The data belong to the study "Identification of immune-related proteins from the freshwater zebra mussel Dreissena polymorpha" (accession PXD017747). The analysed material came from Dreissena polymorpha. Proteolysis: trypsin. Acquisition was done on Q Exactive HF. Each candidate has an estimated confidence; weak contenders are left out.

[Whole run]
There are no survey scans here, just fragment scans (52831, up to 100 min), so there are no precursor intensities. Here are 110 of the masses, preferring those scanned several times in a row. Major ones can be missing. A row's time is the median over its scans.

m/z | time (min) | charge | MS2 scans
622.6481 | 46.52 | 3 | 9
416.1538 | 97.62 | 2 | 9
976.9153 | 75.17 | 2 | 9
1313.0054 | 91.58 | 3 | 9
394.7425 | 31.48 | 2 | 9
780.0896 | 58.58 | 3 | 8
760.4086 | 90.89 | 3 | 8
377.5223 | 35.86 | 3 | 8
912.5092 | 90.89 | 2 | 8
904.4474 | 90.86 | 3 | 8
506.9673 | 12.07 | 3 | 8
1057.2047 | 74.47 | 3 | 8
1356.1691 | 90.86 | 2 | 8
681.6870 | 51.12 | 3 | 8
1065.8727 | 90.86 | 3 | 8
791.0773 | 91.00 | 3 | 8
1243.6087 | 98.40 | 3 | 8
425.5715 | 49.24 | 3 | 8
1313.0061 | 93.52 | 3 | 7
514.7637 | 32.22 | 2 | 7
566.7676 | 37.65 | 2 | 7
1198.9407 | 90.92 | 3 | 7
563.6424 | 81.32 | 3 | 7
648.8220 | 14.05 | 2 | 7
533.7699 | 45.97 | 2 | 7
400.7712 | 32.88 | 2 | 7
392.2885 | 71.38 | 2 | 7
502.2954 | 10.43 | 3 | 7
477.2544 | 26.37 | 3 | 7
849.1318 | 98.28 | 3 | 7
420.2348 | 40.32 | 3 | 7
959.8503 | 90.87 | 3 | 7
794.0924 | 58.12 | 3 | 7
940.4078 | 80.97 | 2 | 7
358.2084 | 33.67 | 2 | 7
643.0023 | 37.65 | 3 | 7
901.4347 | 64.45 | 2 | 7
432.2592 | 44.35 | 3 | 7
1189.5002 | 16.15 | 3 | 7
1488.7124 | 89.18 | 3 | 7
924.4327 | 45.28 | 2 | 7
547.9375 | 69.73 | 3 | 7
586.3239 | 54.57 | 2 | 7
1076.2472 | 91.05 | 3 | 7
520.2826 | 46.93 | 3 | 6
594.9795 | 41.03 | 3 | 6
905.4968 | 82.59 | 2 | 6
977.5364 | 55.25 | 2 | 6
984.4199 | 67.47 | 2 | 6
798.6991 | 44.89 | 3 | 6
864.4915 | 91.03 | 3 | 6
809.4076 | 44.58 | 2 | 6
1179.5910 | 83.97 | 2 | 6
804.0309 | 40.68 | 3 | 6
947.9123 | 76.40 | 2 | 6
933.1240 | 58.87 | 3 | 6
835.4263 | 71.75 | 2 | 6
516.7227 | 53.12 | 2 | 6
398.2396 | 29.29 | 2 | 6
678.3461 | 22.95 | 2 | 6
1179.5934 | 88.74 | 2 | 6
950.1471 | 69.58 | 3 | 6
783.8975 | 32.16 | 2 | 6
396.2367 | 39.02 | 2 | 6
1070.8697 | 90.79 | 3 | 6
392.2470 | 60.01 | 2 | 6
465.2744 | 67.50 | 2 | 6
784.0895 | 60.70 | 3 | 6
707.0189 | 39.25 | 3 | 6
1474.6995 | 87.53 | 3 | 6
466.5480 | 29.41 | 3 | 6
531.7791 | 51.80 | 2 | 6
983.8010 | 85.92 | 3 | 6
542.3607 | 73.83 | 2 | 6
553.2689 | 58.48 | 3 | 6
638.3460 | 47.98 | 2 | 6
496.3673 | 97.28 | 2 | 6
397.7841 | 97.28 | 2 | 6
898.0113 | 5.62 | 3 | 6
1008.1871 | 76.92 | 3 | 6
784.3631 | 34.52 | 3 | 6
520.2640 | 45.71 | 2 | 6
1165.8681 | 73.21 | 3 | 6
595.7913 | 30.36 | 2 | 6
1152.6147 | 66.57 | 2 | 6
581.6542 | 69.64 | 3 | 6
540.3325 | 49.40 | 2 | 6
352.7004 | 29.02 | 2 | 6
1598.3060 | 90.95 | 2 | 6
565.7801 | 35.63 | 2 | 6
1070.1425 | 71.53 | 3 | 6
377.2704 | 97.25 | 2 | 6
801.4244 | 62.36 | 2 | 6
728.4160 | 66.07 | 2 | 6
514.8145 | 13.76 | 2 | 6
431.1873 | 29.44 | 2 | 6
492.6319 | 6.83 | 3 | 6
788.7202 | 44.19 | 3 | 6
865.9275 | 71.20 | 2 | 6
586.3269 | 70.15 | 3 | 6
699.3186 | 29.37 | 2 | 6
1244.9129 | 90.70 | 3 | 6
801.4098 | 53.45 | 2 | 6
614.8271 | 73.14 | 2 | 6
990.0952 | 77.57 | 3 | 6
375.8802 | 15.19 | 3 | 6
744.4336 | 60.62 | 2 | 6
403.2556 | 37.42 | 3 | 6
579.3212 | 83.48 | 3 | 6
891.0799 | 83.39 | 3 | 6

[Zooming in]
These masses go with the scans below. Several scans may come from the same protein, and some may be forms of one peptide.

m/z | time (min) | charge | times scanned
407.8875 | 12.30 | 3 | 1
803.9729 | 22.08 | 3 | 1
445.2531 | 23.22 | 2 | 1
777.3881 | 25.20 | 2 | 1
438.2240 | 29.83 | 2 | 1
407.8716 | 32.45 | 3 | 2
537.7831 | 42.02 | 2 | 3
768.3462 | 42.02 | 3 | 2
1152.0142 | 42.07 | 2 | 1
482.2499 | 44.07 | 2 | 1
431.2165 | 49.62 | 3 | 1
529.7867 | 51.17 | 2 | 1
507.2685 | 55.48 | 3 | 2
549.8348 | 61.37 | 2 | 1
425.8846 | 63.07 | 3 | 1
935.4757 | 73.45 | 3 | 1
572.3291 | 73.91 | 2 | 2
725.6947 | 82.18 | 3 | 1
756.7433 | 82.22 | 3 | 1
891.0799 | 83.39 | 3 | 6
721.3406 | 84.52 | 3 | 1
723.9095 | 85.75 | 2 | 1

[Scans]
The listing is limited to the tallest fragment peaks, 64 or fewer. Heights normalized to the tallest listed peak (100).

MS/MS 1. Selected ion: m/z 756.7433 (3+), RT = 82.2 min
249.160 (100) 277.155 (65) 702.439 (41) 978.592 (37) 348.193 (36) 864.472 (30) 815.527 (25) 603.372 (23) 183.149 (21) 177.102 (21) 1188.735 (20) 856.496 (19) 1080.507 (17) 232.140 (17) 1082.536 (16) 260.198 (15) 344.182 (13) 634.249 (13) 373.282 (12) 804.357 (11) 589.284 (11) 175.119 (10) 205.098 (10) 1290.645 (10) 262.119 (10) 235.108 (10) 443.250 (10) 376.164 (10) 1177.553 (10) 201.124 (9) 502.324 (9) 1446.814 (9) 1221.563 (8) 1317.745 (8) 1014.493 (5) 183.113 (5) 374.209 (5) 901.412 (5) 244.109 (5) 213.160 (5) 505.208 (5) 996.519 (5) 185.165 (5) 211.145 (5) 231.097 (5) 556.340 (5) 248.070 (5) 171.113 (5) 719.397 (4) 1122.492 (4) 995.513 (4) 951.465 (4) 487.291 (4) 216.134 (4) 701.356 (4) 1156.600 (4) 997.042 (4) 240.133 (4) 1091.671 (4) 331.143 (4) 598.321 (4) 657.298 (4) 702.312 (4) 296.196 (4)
First choice: LYAVC[Carbamidomethyl]SKEEPIYIVTELLK
Certainty: 99%
From: Tyrosine-protein kinase (DPMN_083913, A0A9D3Y9P6)
Peak labels: {"171.113": "internal AV", "183.113": "internal VT-H2O", "183.149": "internal PI-CO", "185.165": "internal IV-CO", "201.124": "internal VT", "211.145": "internal PI", "213.160": "internal IV", "216.134": "internal SK", "231.097": "internal TE", "235.108": "internal YA", "248.070": "internal C[Carbamidomethyl]S", "249.160": "a2+", "260.198": "y2+", "277.155": "b2+", "331.143": "internal AVC[Carbamidomethyl]", "344.182": "internal TEL", "348.193": "b3+", "373.282": "y3+", "374.209": "internal PIY", "376.164": "internal C[Carbamidomethyl]SK", "443.250": "internal IVTE", "487.291": "internal PIYI", "502.324": "y4+", "505.208": "internal C[Carbamidomethyl]SKE", "589.284": "b10++", "603.372": "y5+", "702.439": "y6+", "815.527": "y7+", "951.465": "b8+", "978.592": "y8+", "996.519": "b17-NH3++", "1080.507": "b9+", "1091.671": "y9+", "1177.553": "b10+", "1188.735": "y10+", "1290.645": "b11+", "1446.814": "y12+"}

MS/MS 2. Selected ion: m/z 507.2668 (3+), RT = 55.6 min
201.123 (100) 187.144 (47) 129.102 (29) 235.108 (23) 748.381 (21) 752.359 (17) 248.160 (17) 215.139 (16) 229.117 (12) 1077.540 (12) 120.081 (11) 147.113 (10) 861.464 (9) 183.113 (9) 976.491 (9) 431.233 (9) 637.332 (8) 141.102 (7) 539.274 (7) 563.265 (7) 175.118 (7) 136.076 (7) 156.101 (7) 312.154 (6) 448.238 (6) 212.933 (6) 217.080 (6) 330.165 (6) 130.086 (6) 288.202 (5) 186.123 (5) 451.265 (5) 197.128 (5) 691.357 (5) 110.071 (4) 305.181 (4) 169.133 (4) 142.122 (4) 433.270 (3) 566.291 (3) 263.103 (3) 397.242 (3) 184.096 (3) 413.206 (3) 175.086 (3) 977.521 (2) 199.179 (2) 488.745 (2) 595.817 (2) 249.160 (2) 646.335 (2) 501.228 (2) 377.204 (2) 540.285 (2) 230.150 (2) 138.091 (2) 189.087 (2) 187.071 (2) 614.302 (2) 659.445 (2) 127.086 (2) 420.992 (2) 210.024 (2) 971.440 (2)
First choice: DLTLTDIGKDAETK
Certainty: 99%
From: Tyrosine-protein kinase (DPMN_083913, A0A9D3Y9P6)
Peak labels: {"129.102": "y1-H2O+", "130.086": "y1-NH3+", "147.113": "y1+", "186.123": "internal GK", "187.071": "internal DA", "187.144": "internal LT-CO", "189.087": "internal TD-CO", "197.128": "internal LT-H2O", "201.123": "a2+", "215.139": "internal LT", "217.080": "internal TD", "229.117": "b2+", "230.150": "y2-H2O+", "248.160": "y2+", "312.154": "b3-H2O+", "330.165": "b3+", "377.204": "y3+", "431.233": "y8++", "448.238": "y4+", "488.745": "y9++", "539.274": "y10++", "563.265": "y5+", "595.817": "y11++", "637.332": "y12-H2O++", "646.335": "y12++", "691.357": "y6+", "748.381": "y7+", "861.464": "y8+", "976.491": "y9+", "1077.540": "y10+"}

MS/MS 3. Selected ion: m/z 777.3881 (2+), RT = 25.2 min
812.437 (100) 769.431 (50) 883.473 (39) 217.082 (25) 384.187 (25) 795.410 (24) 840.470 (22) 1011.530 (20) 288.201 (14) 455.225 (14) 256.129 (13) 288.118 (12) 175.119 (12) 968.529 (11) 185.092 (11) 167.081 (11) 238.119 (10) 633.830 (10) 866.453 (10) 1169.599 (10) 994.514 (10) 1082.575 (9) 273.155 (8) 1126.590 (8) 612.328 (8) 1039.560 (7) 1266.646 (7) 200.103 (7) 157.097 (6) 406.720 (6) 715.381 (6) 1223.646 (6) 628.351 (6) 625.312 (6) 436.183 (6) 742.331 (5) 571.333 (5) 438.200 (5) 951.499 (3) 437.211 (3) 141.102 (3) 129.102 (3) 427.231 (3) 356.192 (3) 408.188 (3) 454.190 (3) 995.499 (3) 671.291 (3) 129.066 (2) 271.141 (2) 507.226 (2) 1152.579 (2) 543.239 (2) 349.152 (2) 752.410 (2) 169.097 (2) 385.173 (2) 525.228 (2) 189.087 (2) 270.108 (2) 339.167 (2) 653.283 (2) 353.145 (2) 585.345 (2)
First choice: TDAPSAQAPSGPQK[Carbamyl]R
Certainty: 90%
From: Tyrosine-protein kinase (DPMN_083913, A0A9D3Y9P6)
Peak labels: {"141.102": "internal AP-CO", "157.097": "internal PS-CO", "167.081": "internal PS-H2O", "169.097": "internal AP", "175.119": "y1+", "185.092": "internal PS", "189.087": "a2+", "200.103": "internal AQ", "217.082": "b2+", "238.119": "internal APS-H2O", "256.129": "internal APS", "270.108": "b3-H2O+", "271.141": "internal AQA", "288.118": "b3+", "339.167": "internal PSGP", "384.187": "internal PSAQ", "385.173": "b4+", "406.720": "y7++", "454.190": "b5-H2O+", "455.225": "internal PSAQA", "525.228": "b6-H2O+", "543.239": "b6+", "571.333": "y4+", "625.312": "y12-NH3++", "628.351": "y5+", "633.830": "y12++", "653.283": "b7-H2O+", "671.291": "b7+", "715.381": "y6+", "742.331": "b8+", "795.410": "y7-NH3+", "812.437": "y7+", "866.453": "y8-NH3+", "883.473": "y8+", "994.514": "y9-NH3+", "1011.530": "y9+", "1082.575": "y10+", "1152.579": "y11-NH3+", "1169.599": "y11+", "1266.646": "y12+"}

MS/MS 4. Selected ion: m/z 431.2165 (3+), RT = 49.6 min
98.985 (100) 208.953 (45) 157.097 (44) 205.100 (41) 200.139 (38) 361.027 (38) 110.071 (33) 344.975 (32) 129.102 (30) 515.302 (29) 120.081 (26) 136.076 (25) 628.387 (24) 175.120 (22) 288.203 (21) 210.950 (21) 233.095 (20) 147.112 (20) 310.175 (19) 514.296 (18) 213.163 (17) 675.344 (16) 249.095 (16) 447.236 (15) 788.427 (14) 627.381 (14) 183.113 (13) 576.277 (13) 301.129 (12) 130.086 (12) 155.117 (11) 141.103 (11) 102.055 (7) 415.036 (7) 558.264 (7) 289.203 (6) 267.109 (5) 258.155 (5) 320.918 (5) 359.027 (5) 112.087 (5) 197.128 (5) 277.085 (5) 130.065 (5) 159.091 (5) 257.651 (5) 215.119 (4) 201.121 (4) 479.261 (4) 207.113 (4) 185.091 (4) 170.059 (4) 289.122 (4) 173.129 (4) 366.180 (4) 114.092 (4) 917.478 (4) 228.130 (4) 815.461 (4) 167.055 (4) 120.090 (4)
First choice: NIM[Oxidation]ELVEHYK
Certainty: 99%
From: Tyrosine-protein kinase (DPMN_083913, A0A9D3Y9P6)
Peak labels: {"102.055": "imm(E)", "110.071": "imm(H)", "129.102": "y1-H2O+", "130.086": "y1-NH3+", "136.076": "imm(Y)", "147.112": "y1+", "200.139": "a2+", "228.130": "b2+", "310.175": "y2+", "447.236": "y3+", "479.261": "internal LVEH", "558.264": "y4-H2O+", "576.277": "y4+", "675.344": "y5+", "788.427": "y6+", "917.478": "y7+"}

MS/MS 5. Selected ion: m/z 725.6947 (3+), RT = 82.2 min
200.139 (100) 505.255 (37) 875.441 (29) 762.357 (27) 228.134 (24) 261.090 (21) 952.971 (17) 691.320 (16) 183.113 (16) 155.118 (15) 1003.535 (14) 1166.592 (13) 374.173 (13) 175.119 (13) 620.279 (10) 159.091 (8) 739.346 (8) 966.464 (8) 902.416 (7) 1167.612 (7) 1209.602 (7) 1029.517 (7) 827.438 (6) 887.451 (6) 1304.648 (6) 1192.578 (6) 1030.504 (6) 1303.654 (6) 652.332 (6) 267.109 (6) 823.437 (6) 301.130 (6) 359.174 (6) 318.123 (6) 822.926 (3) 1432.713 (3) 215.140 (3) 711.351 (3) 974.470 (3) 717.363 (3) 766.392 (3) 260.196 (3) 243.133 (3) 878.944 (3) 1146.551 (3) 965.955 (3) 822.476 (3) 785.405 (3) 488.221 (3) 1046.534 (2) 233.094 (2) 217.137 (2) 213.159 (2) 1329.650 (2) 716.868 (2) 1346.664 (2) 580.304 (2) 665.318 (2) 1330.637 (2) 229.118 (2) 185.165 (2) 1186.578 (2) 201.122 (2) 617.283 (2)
First choice: unassigned

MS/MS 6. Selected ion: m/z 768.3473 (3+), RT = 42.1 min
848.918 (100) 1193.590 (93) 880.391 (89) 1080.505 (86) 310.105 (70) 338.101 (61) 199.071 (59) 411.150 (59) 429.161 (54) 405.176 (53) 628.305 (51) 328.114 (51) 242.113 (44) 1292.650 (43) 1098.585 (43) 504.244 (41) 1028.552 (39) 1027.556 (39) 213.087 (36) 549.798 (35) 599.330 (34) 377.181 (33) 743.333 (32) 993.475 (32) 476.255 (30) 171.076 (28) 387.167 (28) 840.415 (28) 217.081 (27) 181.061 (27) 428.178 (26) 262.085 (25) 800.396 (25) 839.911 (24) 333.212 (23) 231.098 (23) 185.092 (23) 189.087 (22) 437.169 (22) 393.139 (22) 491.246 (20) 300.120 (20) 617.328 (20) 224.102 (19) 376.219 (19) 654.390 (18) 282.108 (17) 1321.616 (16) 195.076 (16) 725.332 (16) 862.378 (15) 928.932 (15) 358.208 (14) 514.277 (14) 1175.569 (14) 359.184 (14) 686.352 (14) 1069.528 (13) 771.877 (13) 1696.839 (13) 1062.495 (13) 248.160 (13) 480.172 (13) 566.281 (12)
First choice: ESETC[Carbamidomethyl]PGSYVLSIHDHDQTK
Certainty: 99%
From: Tyrosine-protein kinase (DPMN_083913, A0A9D3Y9P6)
Peak labels: {"189.087": "a2+", "199.071": "b2-H2O+", "213.087": "internal ET-H2O", "217.081": "b2+", "224.102": "internal PGS-H2O", "231.098": "internal ET", "242.113": "internal PGS", "248.160": "y2+", "262.085": "internal TC[Carbamidomethyl]", "328.114": "b3-H2O+", "358.208": "y3-H2O+", "376.219": "y3+", "405.176": "internal PGSY", "429.161": "b4-H2O+", "491.246": "y4+", "504.244": "internal PGSYV", "617.328": "internal PGSYVL", "628.305": "y5+", "725.332": "y19+++", "743.333": "y6+", "771.877": "y13++", "800.396": "y14++", "839.911": "y15-H2O++", "840.415": "y15-H2O++ M+1", "848.918": "y15++", "862.378": "y7-H2O+", "880.391": "y7+", "928.932": "y16++", "993.475": "y8+", "1062.495": "y9-H2O+", "1080.505": "y9+", "1175.569": "y10-H2O+", "1193.590": "y10+", "1292.650": "y11+", "1696.839": "y15+"}

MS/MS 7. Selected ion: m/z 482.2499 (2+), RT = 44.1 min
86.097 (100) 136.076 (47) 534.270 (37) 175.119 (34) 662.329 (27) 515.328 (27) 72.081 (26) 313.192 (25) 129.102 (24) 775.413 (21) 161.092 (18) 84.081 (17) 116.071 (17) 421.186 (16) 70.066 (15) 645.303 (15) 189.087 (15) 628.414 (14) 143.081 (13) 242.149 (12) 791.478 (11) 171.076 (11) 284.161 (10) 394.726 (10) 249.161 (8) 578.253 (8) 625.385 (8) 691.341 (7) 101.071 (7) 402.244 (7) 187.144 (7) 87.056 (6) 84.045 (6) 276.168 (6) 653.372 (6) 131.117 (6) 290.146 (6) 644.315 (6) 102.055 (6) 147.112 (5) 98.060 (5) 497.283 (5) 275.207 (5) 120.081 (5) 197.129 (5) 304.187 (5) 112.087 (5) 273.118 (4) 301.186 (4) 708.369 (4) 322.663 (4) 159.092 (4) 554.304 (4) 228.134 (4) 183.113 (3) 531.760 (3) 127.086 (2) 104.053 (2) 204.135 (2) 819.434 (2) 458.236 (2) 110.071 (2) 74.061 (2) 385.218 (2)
First choice: STLQLMDR
Certainty: 99%
From: Tyrosine-protein kinase (DPMN_083913, A0A9D3Y9P6)
Peak labels: {"74.061": "imm(T)", "84.045": "imm(Q-NH3)", "86.097": "imm(L/I)", "101.071": "imm(Q)", "104.053": "imm(M)", "112.087": "imm(R-NH3)", "161.092": "a2+", "171.076": "b2-H2O+", "175.119": "y1+", "189.087": "b2+", "242.149": "internal LQ", "273.118": "y2-NH3+", "284.161": "b3-H2O+", "290.146": "y2+", "322.663": "y5-H2O++", "421.186": "y3+", "534.270": "y4+", "644.315": "y5-H2O+", "645.303": "y5-NH3+", "662.329": "y5+", "775.413": "y6+"}

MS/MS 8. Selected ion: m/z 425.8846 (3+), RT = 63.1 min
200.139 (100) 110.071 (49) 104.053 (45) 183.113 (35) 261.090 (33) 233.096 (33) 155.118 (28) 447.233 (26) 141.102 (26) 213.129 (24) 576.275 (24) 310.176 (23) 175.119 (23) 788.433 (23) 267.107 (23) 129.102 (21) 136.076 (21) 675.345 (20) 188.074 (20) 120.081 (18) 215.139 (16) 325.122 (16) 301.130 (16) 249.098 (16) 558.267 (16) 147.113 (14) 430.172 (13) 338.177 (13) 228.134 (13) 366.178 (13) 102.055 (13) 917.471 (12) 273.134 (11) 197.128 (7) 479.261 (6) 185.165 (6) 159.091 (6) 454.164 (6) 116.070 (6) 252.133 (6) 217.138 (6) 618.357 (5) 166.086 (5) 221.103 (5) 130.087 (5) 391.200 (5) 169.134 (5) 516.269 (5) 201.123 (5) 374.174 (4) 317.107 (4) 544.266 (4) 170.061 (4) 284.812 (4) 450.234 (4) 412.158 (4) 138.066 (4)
Relative to scan 4, this peptide measures about 16.00 Da lighter. Recurring here: that scan's b2+, y1+, y2+, y3+, y4+, y5+, y6+ and y7+.
First choice: NIMELVEHYK
Certainty: 99%
From: Tyrosine-protein kinase (DPMN_083913, A0A9D3Y9P6)
Peak labels: {"102.055": "imm(E)", "104.053": "imm(M)", "110.071": "imm(H)", "129.102": "y1-H2O+", "130.087": "y1-NH3+", "136.076": "imm(Y)", "147.113": "y1+", "200.139": "a2+", "228.134": "b2+", "233.096": "internal ME-CO", "249.098": "internal EH-H2O", "261.090": "internal ME", "267.107": "internal EH", "273.134": "internal HY-CO", "301.130": "internal HY", "310.176": "y2+", "338.177": "y5++", "366.178": "internal VEH", "374.174": "internal IME", "412.158": "internal EHY-H2O", "430.172": "internal EHY", "447.233": "y3+", "450.234": "y7-H2O++", "479.261": "internal LVEH", "558.267": "y4-H2O+", "576.275": "y4+", "675.345": "y5+", "788.433": "y6+", "917.471": "y7+"}

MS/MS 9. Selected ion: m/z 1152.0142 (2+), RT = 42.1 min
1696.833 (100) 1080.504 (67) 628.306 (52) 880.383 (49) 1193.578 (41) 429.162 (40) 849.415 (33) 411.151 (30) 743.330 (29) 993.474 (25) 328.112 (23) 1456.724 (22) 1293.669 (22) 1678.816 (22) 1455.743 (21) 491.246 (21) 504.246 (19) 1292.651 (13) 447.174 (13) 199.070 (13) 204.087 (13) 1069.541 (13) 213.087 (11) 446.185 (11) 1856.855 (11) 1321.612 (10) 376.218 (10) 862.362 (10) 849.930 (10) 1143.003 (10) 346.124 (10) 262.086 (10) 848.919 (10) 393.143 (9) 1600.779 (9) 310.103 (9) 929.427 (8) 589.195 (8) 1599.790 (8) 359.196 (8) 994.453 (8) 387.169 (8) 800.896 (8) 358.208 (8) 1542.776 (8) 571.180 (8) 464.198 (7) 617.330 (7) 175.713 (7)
The same neutral mass as scan 6, at another charge and at about the same time. Shared peaks include that scan's y6+, y7+, y8+, y9+, y10+, y11+, y15+ and y15++.
First choice: ESETC[Carbamidomethyl]PGSYVLSIHDHDQTK
Certainty: 99%
From: Tyrosine-protein kinase (DPMN_083913, A0A9D3Y9P6)
Peak labels: {"199.070": "b2-H2O+", "262.086": "internal TC[Carbamidomethyl]", "328.112": "b3-H2O+", "346.124": "b3+", "358.208": "y3-H2O+", "359.196": "y3-NH3+", "376.218": "y3+", "429.162": "b4-H2O+", "447.174": "b4+", "491.246": "y4+", "504.246": "internal PGSYV", "589.195": "b5-H2O+", "617.330": "internal PGSYVL", "628.306": "y5+", "743.330": "y6+", "848.919": "y15++", "880.383": "y7+", "993.474": "y8+", "1080.504": "y9+", "1143.003": "precursor-H2O++", "1193.578": "y10+", "1292.651": "y11+", "1455.743": "y12+", "1542.776": "y13+", "1599.790": "y14+", "1678.816": "y15-H2O+", "1696.833": "y15+", "1856.855": "y16+"}

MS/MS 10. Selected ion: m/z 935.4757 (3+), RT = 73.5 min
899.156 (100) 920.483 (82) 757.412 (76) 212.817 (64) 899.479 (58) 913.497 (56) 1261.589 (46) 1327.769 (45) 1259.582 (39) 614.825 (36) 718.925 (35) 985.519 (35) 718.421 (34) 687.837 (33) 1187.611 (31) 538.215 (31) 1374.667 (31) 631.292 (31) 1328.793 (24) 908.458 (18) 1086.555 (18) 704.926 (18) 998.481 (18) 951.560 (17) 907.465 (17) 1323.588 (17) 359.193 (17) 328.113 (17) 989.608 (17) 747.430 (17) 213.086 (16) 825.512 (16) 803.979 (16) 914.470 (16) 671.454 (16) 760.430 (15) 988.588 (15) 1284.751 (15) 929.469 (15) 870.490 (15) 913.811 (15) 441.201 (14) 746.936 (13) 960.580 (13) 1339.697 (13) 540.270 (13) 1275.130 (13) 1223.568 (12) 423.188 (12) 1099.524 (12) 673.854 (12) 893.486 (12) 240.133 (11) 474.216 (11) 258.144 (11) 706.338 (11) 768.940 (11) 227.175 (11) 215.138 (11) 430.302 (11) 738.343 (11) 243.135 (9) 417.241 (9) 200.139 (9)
First choice: VKFINHDDEYILETTDLPDDLVAK as its M+1 isotope
Certainty: 90%
From: Uncharacterized protein (DPMN_131656, A0A9D4FRV3)
Peak labels: {"200.139": "y2-H2O+", "328.113": "internal PDD", "430.302": "y4+", "441.201": "internal DLPD", "540.270": "internal PDDLV", "631.292": "b10++", "687.837": "b11++", "757.412": "y7+", "870.490": "y8+", "929.469": "precursor-NH3+++", "985.519": "y9+", "1086.555": "y10+", "1187.611": "y11+", "1261.589": "b10+", "1374.667": "b11+"}

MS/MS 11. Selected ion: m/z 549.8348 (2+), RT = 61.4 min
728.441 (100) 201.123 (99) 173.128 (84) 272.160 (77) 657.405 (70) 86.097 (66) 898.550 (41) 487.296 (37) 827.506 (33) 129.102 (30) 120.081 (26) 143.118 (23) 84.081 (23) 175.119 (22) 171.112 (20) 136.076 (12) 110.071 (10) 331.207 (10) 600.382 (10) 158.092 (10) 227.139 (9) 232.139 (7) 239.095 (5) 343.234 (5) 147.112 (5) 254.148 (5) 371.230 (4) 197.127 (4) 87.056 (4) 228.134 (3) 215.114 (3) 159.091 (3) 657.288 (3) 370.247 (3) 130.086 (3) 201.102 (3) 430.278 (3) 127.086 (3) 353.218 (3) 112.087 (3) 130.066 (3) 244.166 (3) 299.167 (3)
First choice: SLAVAGLGVVGR
Certainty: 99%
From: DNA topoisomerase 2 (DPMN_188826, A0A9D4IBP9)
Peak labels: {"86.097": "imm(L/I)", "112.087": "imm(R-NH3)", "143.118": "internal AV-CO", "158.092": "y1-NH3+", "171.112": "internal AV", "173.128": "a2+", "175.119": "y1+", "201.123": "b2+", "215.114": "y2-NH3+", "228.134": "internal VAG", "232.139": "y2+", "244.166": "a3+", "254.148": "b3-H2O+", "272.160": "b3+", "331.207": "y3+", "343.234": "a4+", "353.218": "b4-H2O+", "371.230": "b4+", "430.278": "y4+", "487.296": "y5+", "600.382": "y6+", "657.405": "y7+", "728.441": "y8+", "827.506": "y9+", "898.550": "y10+"}

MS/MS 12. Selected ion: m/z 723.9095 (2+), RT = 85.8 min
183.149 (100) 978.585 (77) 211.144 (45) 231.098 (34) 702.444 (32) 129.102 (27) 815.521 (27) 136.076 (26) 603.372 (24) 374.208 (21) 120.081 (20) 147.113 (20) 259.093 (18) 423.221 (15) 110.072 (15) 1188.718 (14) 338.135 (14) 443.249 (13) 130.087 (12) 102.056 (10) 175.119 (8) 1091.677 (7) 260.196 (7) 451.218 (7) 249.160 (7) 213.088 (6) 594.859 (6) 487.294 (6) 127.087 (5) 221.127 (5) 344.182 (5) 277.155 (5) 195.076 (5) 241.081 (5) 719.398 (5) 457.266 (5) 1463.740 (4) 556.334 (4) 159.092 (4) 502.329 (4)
Against scan 1, this peptide measures about 821.40 Da lighter. The peaks in common include scan 1's y2+, y4+, y5+, y6+, y7+, y8+, y9+ and y10+.
First choice: EEPIYIVTELLK
Certainty: 99%
From: Tyrosine-protein kinase (DPMN_083913, A0A9D3Y9P6)
Peak labels: {"102.056": "a1+", "129.102": "y1-H2O+", "130.087": "y1-NH3+", "136.076": "imm(Y)", "147.113": "y1+", "183.149": "internal PI-CO", "211.144": "internal PI", "231.098": "a2+", "241.081": "b2-H2O+", "249.160": "internal IY-CO", "259.093": "b2+", "260.196": "y2+", "277.155": "internal IY", "338.135": "b3-H2O+", "344.182": "internal TEL", "374.208": "internal PIY", "443.249": "internal IVTE", "451.218": "b4-H2O+", "457.266": "internal TELL", "487.294": "internal PIYI", "502.329": "y4+", "594.859": "y10++", "603.372": "y5+", "702.444": "y6+", "815.521": "y7+", "978.585": "y8+", "1091.677": "y9+", "1188.718": "y10+"}

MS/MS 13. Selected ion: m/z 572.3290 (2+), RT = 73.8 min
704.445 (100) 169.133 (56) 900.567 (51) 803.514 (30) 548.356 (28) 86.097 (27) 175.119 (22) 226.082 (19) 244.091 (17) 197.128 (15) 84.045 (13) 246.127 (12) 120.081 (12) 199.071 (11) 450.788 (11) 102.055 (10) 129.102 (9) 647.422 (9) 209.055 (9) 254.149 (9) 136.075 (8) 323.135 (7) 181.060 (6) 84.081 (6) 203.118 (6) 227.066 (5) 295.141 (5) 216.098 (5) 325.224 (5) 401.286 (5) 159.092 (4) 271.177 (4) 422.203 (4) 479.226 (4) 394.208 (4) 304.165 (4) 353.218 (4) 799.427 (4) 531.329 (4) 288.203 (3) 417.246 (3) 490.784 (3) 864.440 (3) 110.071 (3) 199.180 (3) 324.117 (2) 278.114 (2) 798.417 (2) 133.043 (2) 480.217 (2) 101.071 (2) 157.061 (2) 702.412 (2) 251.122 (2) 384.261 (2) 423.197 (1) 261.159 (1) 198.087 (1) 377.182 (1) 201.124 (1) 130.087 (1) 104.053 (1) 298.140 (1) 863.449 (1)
First choice: ENPVGVFLIR
Certainty: 99%
From: Tyrosine-protein kinase (DPMN_083913, A0A9D3Y9P6)
Peak labels: {"84.045": "imm(E-H2O)", "86.097": "imm(L/I)", "102.055": "a1+", "120.081": "imm(F)", "169.133": "internal PV-CO", "175.119": "y1+", "197.128": "internal PV", "216.098": "a2+", "226.082": "b2-H2O+", "227.066": "b2-NH3+", "244.091": "b2+", "254.149": "internal PVG", "261.159": "internal FL", "271.177": "y2-NH3+", "288.203": "y2+", "304.165": "internal GVF", "323.135": "b3-H2O+", "324.117": "b3-NH3+", "353.218": "internal PVGV", "384.261": "y3-NH3+", "401.286": "y3+", "417.246": "internal GVFL", "422.203": "b4-H2O+", "450.788": "y8++", "479.226": "b5-H2O+", "531.329": "y4-NH3+", "548.356": "y4+", "647.422": "y5+", "704.445": "y6+", "803.514": "y7+", "900.567": "y8+"}

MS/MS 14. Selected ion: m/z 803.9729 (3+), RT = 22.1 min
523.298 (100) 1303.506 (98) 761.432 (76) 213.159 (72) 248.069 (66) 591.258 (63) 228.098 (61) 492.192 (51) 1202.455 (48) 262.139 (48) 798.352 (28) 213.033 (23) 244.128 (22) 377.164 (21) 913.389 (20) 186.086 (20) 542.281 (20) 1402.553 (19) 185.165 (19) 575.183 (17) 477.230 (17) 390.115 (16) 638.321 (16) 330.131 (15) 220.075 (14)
First choice: SC[Carbamidomethyl]ANC[Carbamidomethyl]GGDGQVTC[Carbamidomethyl]EDC[Carbamidomethyl]DGYRK as its M+1 isotope
Certainty: 90%
From: Uncharacterized protein (DPMN_131656, A0A9D4FRV3)
Peak labels: {"186.086": "internal AN", "220.075": "a2+", "248.069": "b2+", "523.298": "y4+", "638.321": "y5+", "798.352": "y6+", "913.389": "y7+", "1202.455": "y9+", "1303.506": "y10+", "1402.553": "y11+"}

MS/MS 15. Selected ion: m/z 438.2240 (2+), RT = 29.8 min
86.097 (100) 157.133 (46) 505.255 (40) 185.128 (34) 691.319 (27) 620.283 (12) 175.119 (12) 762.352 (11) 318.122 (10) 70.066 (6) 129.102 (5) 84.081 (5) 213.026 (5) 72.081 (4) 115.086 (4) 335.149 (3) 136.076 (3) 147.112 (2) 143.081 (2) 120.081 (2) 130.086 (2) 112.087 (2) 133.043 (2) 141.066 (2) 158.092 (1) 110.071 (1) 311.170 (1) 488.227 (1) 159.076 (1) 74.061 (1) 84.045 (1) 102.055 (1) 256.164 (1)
First choice: LAADGLC[Carbamidomethyl]R
Certainty: 99%
From: Tyrosine-protein kinase (DPMN_083913, A0A9D3Y9P6)
Peak labels: {"86.097": "imm(L/I)", "112.087": "imm(R-NH3)", "115.086": "internal AA-CO", "133.043": "imm(C(cam))", "143.081": "internal AA", "157.133": "a2+", "158.092": "y1-NH3+", "175.119": "y1+", "185.128": "b2+", "256.164": "b3+", "318.122": "y2-NH3+", "335.149": "y2+", "488.227": "y4-NH3+", "505.255": "y4+", "620.283": "y5+", "691.319": "y6+", "762.352": "y7+"}

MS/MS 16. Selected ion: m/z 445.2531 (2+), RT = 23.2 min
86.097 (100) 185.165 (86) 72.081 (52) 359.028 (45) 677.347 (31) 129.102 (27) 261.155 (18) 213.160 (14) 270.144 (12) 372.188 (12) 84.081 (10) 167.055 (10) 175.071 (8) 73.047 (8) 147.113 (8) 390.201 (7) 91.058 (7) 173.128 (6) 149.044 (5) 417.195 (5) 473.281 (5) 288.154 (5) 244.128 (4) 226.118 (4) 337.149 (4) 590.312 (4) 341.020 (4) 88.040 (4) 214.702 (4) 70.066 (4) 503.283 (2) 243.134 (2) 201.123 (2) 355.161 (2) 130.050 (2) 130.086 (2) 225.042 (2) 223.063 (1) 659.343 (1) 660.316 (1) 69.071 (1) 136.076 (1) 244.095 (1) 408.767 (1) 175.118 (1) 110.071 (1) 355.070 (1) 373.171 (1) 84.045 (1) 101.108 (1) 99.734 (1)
First choice: no peptide assigned

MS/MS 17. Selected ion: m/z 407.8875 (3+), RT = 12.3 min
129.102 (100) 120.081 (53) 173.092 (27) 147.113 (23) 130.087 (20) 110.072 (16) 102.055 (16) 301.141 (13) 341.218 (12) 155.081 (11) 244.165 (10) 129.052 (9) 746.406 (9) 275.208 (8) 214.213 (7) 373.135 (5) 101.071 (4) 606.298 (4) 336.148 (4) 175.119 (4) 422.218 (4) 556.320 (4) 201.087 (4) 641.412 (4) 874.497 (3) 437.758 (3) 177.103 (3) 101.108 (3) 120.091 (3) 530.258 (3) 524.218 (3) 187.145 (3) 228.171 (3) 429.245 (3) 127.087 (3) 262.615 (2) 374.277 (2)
First choice: AEFKDEQVKK
Certainty: 99%
From: Uncharacterized protein (DPMN_131656, A0A9D4FRV3)
Peak labels: {"101.071": "imm(Q)", "101.108": "imm(K)", "102.055": "imm(E)", "120.081": "imm(F)", "129.102": "y1-H2O+", "130.087": "y1-NH3+", "147.113": "y1+", "173.092": "a2+", "201.087": "b2+", "275.208": "y2+", "373.135": "internal DEQ", "374.277": "y3+", "429.245": "y7-NH3++", "437.758": "y7++", "746.406": "y6+", "874.497": "y7+"}

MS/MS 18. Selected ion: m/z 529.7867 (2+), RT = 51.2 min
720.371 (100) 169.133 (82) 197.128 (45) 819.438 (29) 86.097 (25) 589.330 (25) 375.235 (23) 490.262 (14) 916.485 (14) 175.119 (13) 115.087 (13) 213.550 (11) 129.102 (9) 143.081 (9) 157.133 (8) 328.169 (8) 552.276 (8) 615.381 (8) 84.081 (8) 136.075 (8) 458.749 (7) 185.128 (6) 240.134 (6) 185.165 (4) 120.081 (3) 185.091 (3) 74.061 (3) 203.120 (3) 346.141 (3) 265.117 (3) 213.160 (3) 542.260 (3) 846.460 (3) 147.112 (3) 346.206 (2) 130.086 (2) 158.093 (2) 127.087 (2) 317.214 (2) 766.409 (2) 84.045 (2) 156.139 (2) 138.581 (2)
First choice: AAPVMVDLSR
Certainty: 99%
From: Tyrosine-protein kinase (DPMN_083913, A0A9D3Y9P6)
Peak labels: {"86.097": "imm(L/I)", "115.087": "a2+", "143.081": "b2+", "158.093": "y1-NH3+", "169.133": "internal PV-CO", "175.119": "y1+", "197.128": "internal PV", "240.134": "b3+", "328.169": "internal PVM", "346.141": "internal MVD", "375.235": "y3+", "458.749": "y8++", "490.262": "y4+", "542.260": "internal PVMVD", "589.330": "y5+", "720.371": "y6+", "819.438": "y7+", "916.485": "y8+"}

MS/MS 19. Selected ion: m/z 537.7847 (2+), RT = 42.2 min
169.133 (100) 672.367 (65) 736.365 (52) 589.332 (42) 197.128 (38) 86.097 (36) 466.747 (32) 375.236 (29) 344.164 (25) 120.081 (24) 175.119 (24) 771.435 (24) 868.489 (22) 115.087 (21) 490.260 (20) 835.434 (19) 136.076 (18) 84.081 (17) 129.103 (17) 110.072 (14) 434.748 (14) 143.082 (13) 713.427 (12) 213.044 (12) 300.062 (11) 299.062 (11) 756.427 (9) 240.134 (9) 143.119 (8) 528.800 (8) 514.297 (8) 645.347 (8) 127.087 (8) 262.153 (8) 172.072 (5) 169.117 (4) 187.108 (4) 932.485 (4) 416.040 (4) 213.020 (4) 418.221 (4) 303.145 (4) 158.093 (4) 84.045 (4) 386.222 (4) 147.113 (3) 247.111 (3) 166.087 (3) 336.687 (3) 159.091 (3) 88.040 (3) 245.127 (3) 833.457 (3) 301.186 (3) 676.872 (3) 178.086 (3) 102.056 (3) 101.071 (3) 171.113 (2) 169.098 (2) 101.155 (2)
Compared with scan 18, this peptide measures about 16.00 Da heavier. The peaks in common include scan 18's b2+, b3+, y1+, y3+, y4+ and y5+. Moved by the same mass, divided by the ion's charge: scan 18's y6+ to 736.365, y7+ to 835.434, y8+ to 932.485, y8++ to 466.747.
First choice: AAPVM[Oxidation]VDLSR
Certainty: 99%
From: Tyrosine-protein kinase (DPMN_083913, A0A9D3Y9P6)
Peak labels: {"86.097": "imm(L/I)", "88.040": "imm(D)", "115.087": "a2+", "143.082": "b2+", "158.093": "y1-NH3+", "175.119": "y1+", "240.134": "b3+", "245.127": "y2-NH3+", "262.153": "y2+", "344.164": "internal PVM[Oxidation]", "375.236": "y3+", "386.222": "y7-CH4SO++", "418.221": "y7++", "434.748": "y8-CH4SO++", "466.747": "y8++", "490.260": "y4+", "589.332": "y5+", "672.367": "y6-CH4SO+", "736.365": "y6+", "771.435": "y7-CH4SO+", "835.434": "y7+", "868.489": "y8-CH4SO+", "932.485": "y8+"}

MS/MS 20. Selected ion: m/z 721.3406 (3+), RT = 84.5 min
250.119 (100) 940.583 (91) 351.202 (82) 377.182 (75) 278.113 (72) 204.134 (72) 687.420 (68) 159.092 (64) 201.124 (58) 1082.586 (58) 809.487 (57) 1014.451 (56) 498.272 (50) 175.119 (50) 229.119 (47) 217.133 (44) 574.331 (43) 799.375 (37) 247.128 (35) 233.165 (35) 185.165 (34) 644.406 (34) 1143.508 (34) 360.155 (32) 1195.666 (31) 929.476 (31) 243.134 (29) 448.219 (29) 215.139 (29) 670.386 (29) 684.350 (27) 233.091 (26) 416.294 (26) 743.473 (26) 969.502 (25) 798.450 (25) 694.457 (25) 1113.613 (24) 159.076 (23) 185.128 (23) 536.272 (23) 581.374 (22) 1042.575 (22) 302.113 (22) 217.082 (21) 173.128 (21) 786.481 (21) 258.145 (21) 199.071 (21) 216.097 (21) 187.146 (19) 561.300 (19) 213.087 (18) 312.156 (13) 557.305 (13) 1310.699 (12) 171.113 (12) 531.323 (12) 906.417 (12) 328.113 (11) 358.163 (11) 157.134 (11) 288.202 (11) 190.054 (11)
First choice: NYVALEDTLESQDWFFGK
Certainty: 99%
From: Tyrosine-protein kinase (DPMN_083913, A0A9D3Y9P6)
Peak labels: {"159.092": "imm(W)", "204.134": "y2+", "250.119": "a2+", "278.113": "b2+", "351.202": "y3+", "358.163": "internal LED", "360.155": "b3-NH3+", "377.182": "b3+", "448.219": "b4+", "498.272": "y4+", "561.300": "b5+", "684.350": "y5+", "799.375": "y6+", "906.417": "b8+", "1143.508": "y9+"}

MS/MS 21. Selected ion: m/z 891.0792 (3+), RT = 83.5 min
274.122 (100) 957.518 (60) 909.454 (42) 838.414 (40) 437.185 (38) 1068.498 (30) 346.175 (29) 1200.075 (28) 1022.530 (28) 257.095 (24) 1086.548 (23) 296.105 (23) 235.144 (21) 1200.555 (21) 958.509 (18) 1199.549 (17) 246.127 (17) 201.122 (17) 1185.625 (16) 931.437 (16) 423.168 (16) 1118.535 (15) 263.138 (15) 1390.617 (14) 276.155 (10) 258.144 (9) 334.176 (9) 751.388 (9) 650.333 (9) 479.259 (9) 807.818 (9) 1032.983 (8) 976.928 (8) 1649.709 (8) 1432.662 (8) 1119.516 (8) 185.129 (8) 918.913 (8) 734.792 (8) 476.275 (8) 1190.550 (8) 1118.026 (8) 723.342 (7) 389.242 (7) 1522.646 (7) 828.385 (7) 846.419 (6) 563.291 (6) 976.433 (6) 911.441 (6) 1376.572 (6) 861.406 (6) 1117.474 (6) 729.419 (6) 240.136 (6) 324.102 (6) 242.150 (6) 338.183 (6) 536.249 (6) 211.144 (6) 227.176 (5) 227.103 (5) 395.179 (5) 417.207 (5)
First choice: unidentified

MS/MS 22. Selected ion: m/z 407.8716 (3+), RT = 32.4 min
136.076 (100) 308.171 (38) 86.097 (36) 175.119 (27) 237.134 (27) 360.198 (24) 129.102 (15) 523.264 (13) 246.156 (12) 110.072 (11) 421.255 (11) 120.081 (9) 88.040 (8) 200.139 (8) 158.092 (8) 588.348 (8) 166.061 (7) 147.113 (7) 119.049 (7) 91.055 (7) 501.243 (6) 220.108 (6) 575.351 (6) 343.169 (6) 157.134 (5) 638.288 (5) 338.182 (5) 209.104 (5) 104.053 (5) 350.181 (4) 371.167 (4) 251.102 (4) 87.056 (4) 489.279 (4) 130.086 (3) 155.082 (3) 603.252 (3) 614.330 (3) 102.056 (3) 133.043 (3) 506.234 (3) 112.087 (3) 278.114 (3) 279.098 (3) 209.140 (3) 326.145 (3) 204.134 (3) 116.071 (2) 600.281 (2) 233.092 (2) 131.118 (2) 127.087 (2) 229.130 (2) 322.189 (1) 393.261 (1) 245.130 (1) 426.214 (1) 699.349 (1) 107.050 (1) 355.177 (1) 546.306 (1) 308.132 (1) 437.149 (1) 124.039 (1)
First choice: VHALYDYNAR
Certainty: 99%
From: Tyrosine-protein kinase (DPMN_083913, A0A9D3Y9P6)
Peak labels: {"86.097": "imm(L/I)", "87.056": "imm(N)", "88.040": "imm(D)", "110.072": "imm(H)", "112.087": "imm(R-NH3)", "136.076": "imm(Y)", "158.092": "y1-NH3+", "175.119": "y1+", "209.104": "internal HA", "209.140": "a2+", "229.130": "y2-NH3+", "237.134": "b2+", "246.156": "y2+", "251.102": "internal YD-CO", "278.114": "internal YN", "279.098": "internal YD", "308.171": "b3+", "322.189": "internal HAL", "343.169": "y3-NH3+", "360.198": "y3+", "393.261": "a4+", "421.255": "b4+", "506.234": "y4-NH3+", "523.264": "y4+", "638.288": "y5+", "699.349": "b6+"}

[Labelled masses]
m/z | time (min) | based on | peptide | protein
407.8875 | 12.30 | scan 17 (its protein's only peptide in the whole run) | AEFKDEQVKK | Uncharacterized protein (A0A9D4FRV3) (rests on one peptide)
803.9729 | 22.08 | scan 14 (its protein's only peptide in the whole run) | SC[Carbamidomethyl]ANC[Carbamidomethyl]GGDGQVTC[Carbamidomethyl]EDC[Carbamidomethyl]DGYRK as its M+1 isotope | Uncharacterized protein (A0A9D4FRV3) (rests on one peptide)
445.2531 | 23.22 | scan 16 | unknown | -
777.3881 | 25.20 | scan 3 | TDAPSAQAPSGPQK[Carbamyl]R | Tyrosine-protein kinase (A0A9D3Y9P6)
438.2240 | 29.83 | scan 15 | LAADGLC[Carbamidomethyl]R | Tyrosine-protein kinase (A0A9D3Y9P6)
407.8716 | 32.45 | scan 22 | VHALYDYNAR | Tyrosine-protein kinase (A0A9D3Y9P6)
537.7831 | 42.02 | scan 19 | AAPVM[Oxidation]VDLSR | Tyrosine-protein kinase (A0A9D3Y9P6)
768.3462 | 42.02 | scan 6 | ESETC[Carbamidomethyl]PGSYVLSIHDHDQTK | Tyrosine-protein kinase (A0A9D3Y9P6)
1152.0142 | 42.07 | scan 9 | ESETC[Carbamidomethyl]PGSYVLSIHDHDQTK | Tyrosine-protein kinase (A0A9D3Y9P6)
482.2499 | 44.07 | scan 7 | STLQLMDR | Tyrosine-protein kinase (A0A9D3Y9P6)
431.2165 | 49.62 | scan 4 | NIM[Oxidation]ELVEHYK | Tyrosine-protein kinase (A0A9D3Y9P6)
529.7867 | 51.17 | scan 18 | AAPVMVDLSR | Tyrosine-protein kinase (A0A9D3Y9P6)
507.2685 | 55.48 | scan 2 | DLTLTDIGKDAETK | Tyrosine-protein kinase (A0A9D3Y9P6)
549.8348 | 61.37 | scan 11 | SLAVAGLGVVGR | DNA topoisomerase 2 (A0A9D4IBP9)
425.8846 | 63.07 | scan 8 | NIMELVEHYK | Tyrosine-protein kinase (A0A9D3Y9P6)
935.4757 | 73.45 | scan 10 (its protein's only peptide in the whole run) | VKFINHDDEYILETTDLPDDLVAK as its M+1 isotope | Uncharacterized protein (A0A9D4FRV3) (rests on one peptide)
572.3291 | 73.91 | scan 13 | ENPVGVFLIR | Tyrosine-protein kinase (A0A9D3Y9P6)
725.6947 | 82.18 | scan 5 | unknown | -
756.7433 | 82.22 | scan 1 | LYAVC[Carbamidomethyl]SKEEPIYIVTELLK | Tyrosine-protein kinase (A0A9D3Y9P6)
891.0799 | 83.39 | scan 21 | unknown | -
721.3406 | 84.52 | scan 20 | NYVALEDTLESQDWFFGK | Tyrosine-protein kinase (A0A9D3Y9P6)
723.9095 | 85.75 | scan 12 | EEPIYIVTELLK | Tyrosine-protein kinase (A0A9D3Y9P6)

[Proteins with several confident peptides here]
- Scans 1, 2, 3, 4, 6, 7, 8, 9, 12, 13, 15, 18, 19, 20 and 22: 12 peptides of Tyrosine-protein kinase (DPMN_083913, A0A9D3Y9P6). These scans cover residues 10-23, 42-66, 113-130, 144-173, 202-219, 228-237, 248-255 and 314-332 of its 486 residues.
- Scans 10, 14 and 17: 3 peptides of Uncharacterized protein (DPMN_131656, A0A9D4FRV3). These scans cover residues 176-185, 250-270 and 279-302 of its 321 residues.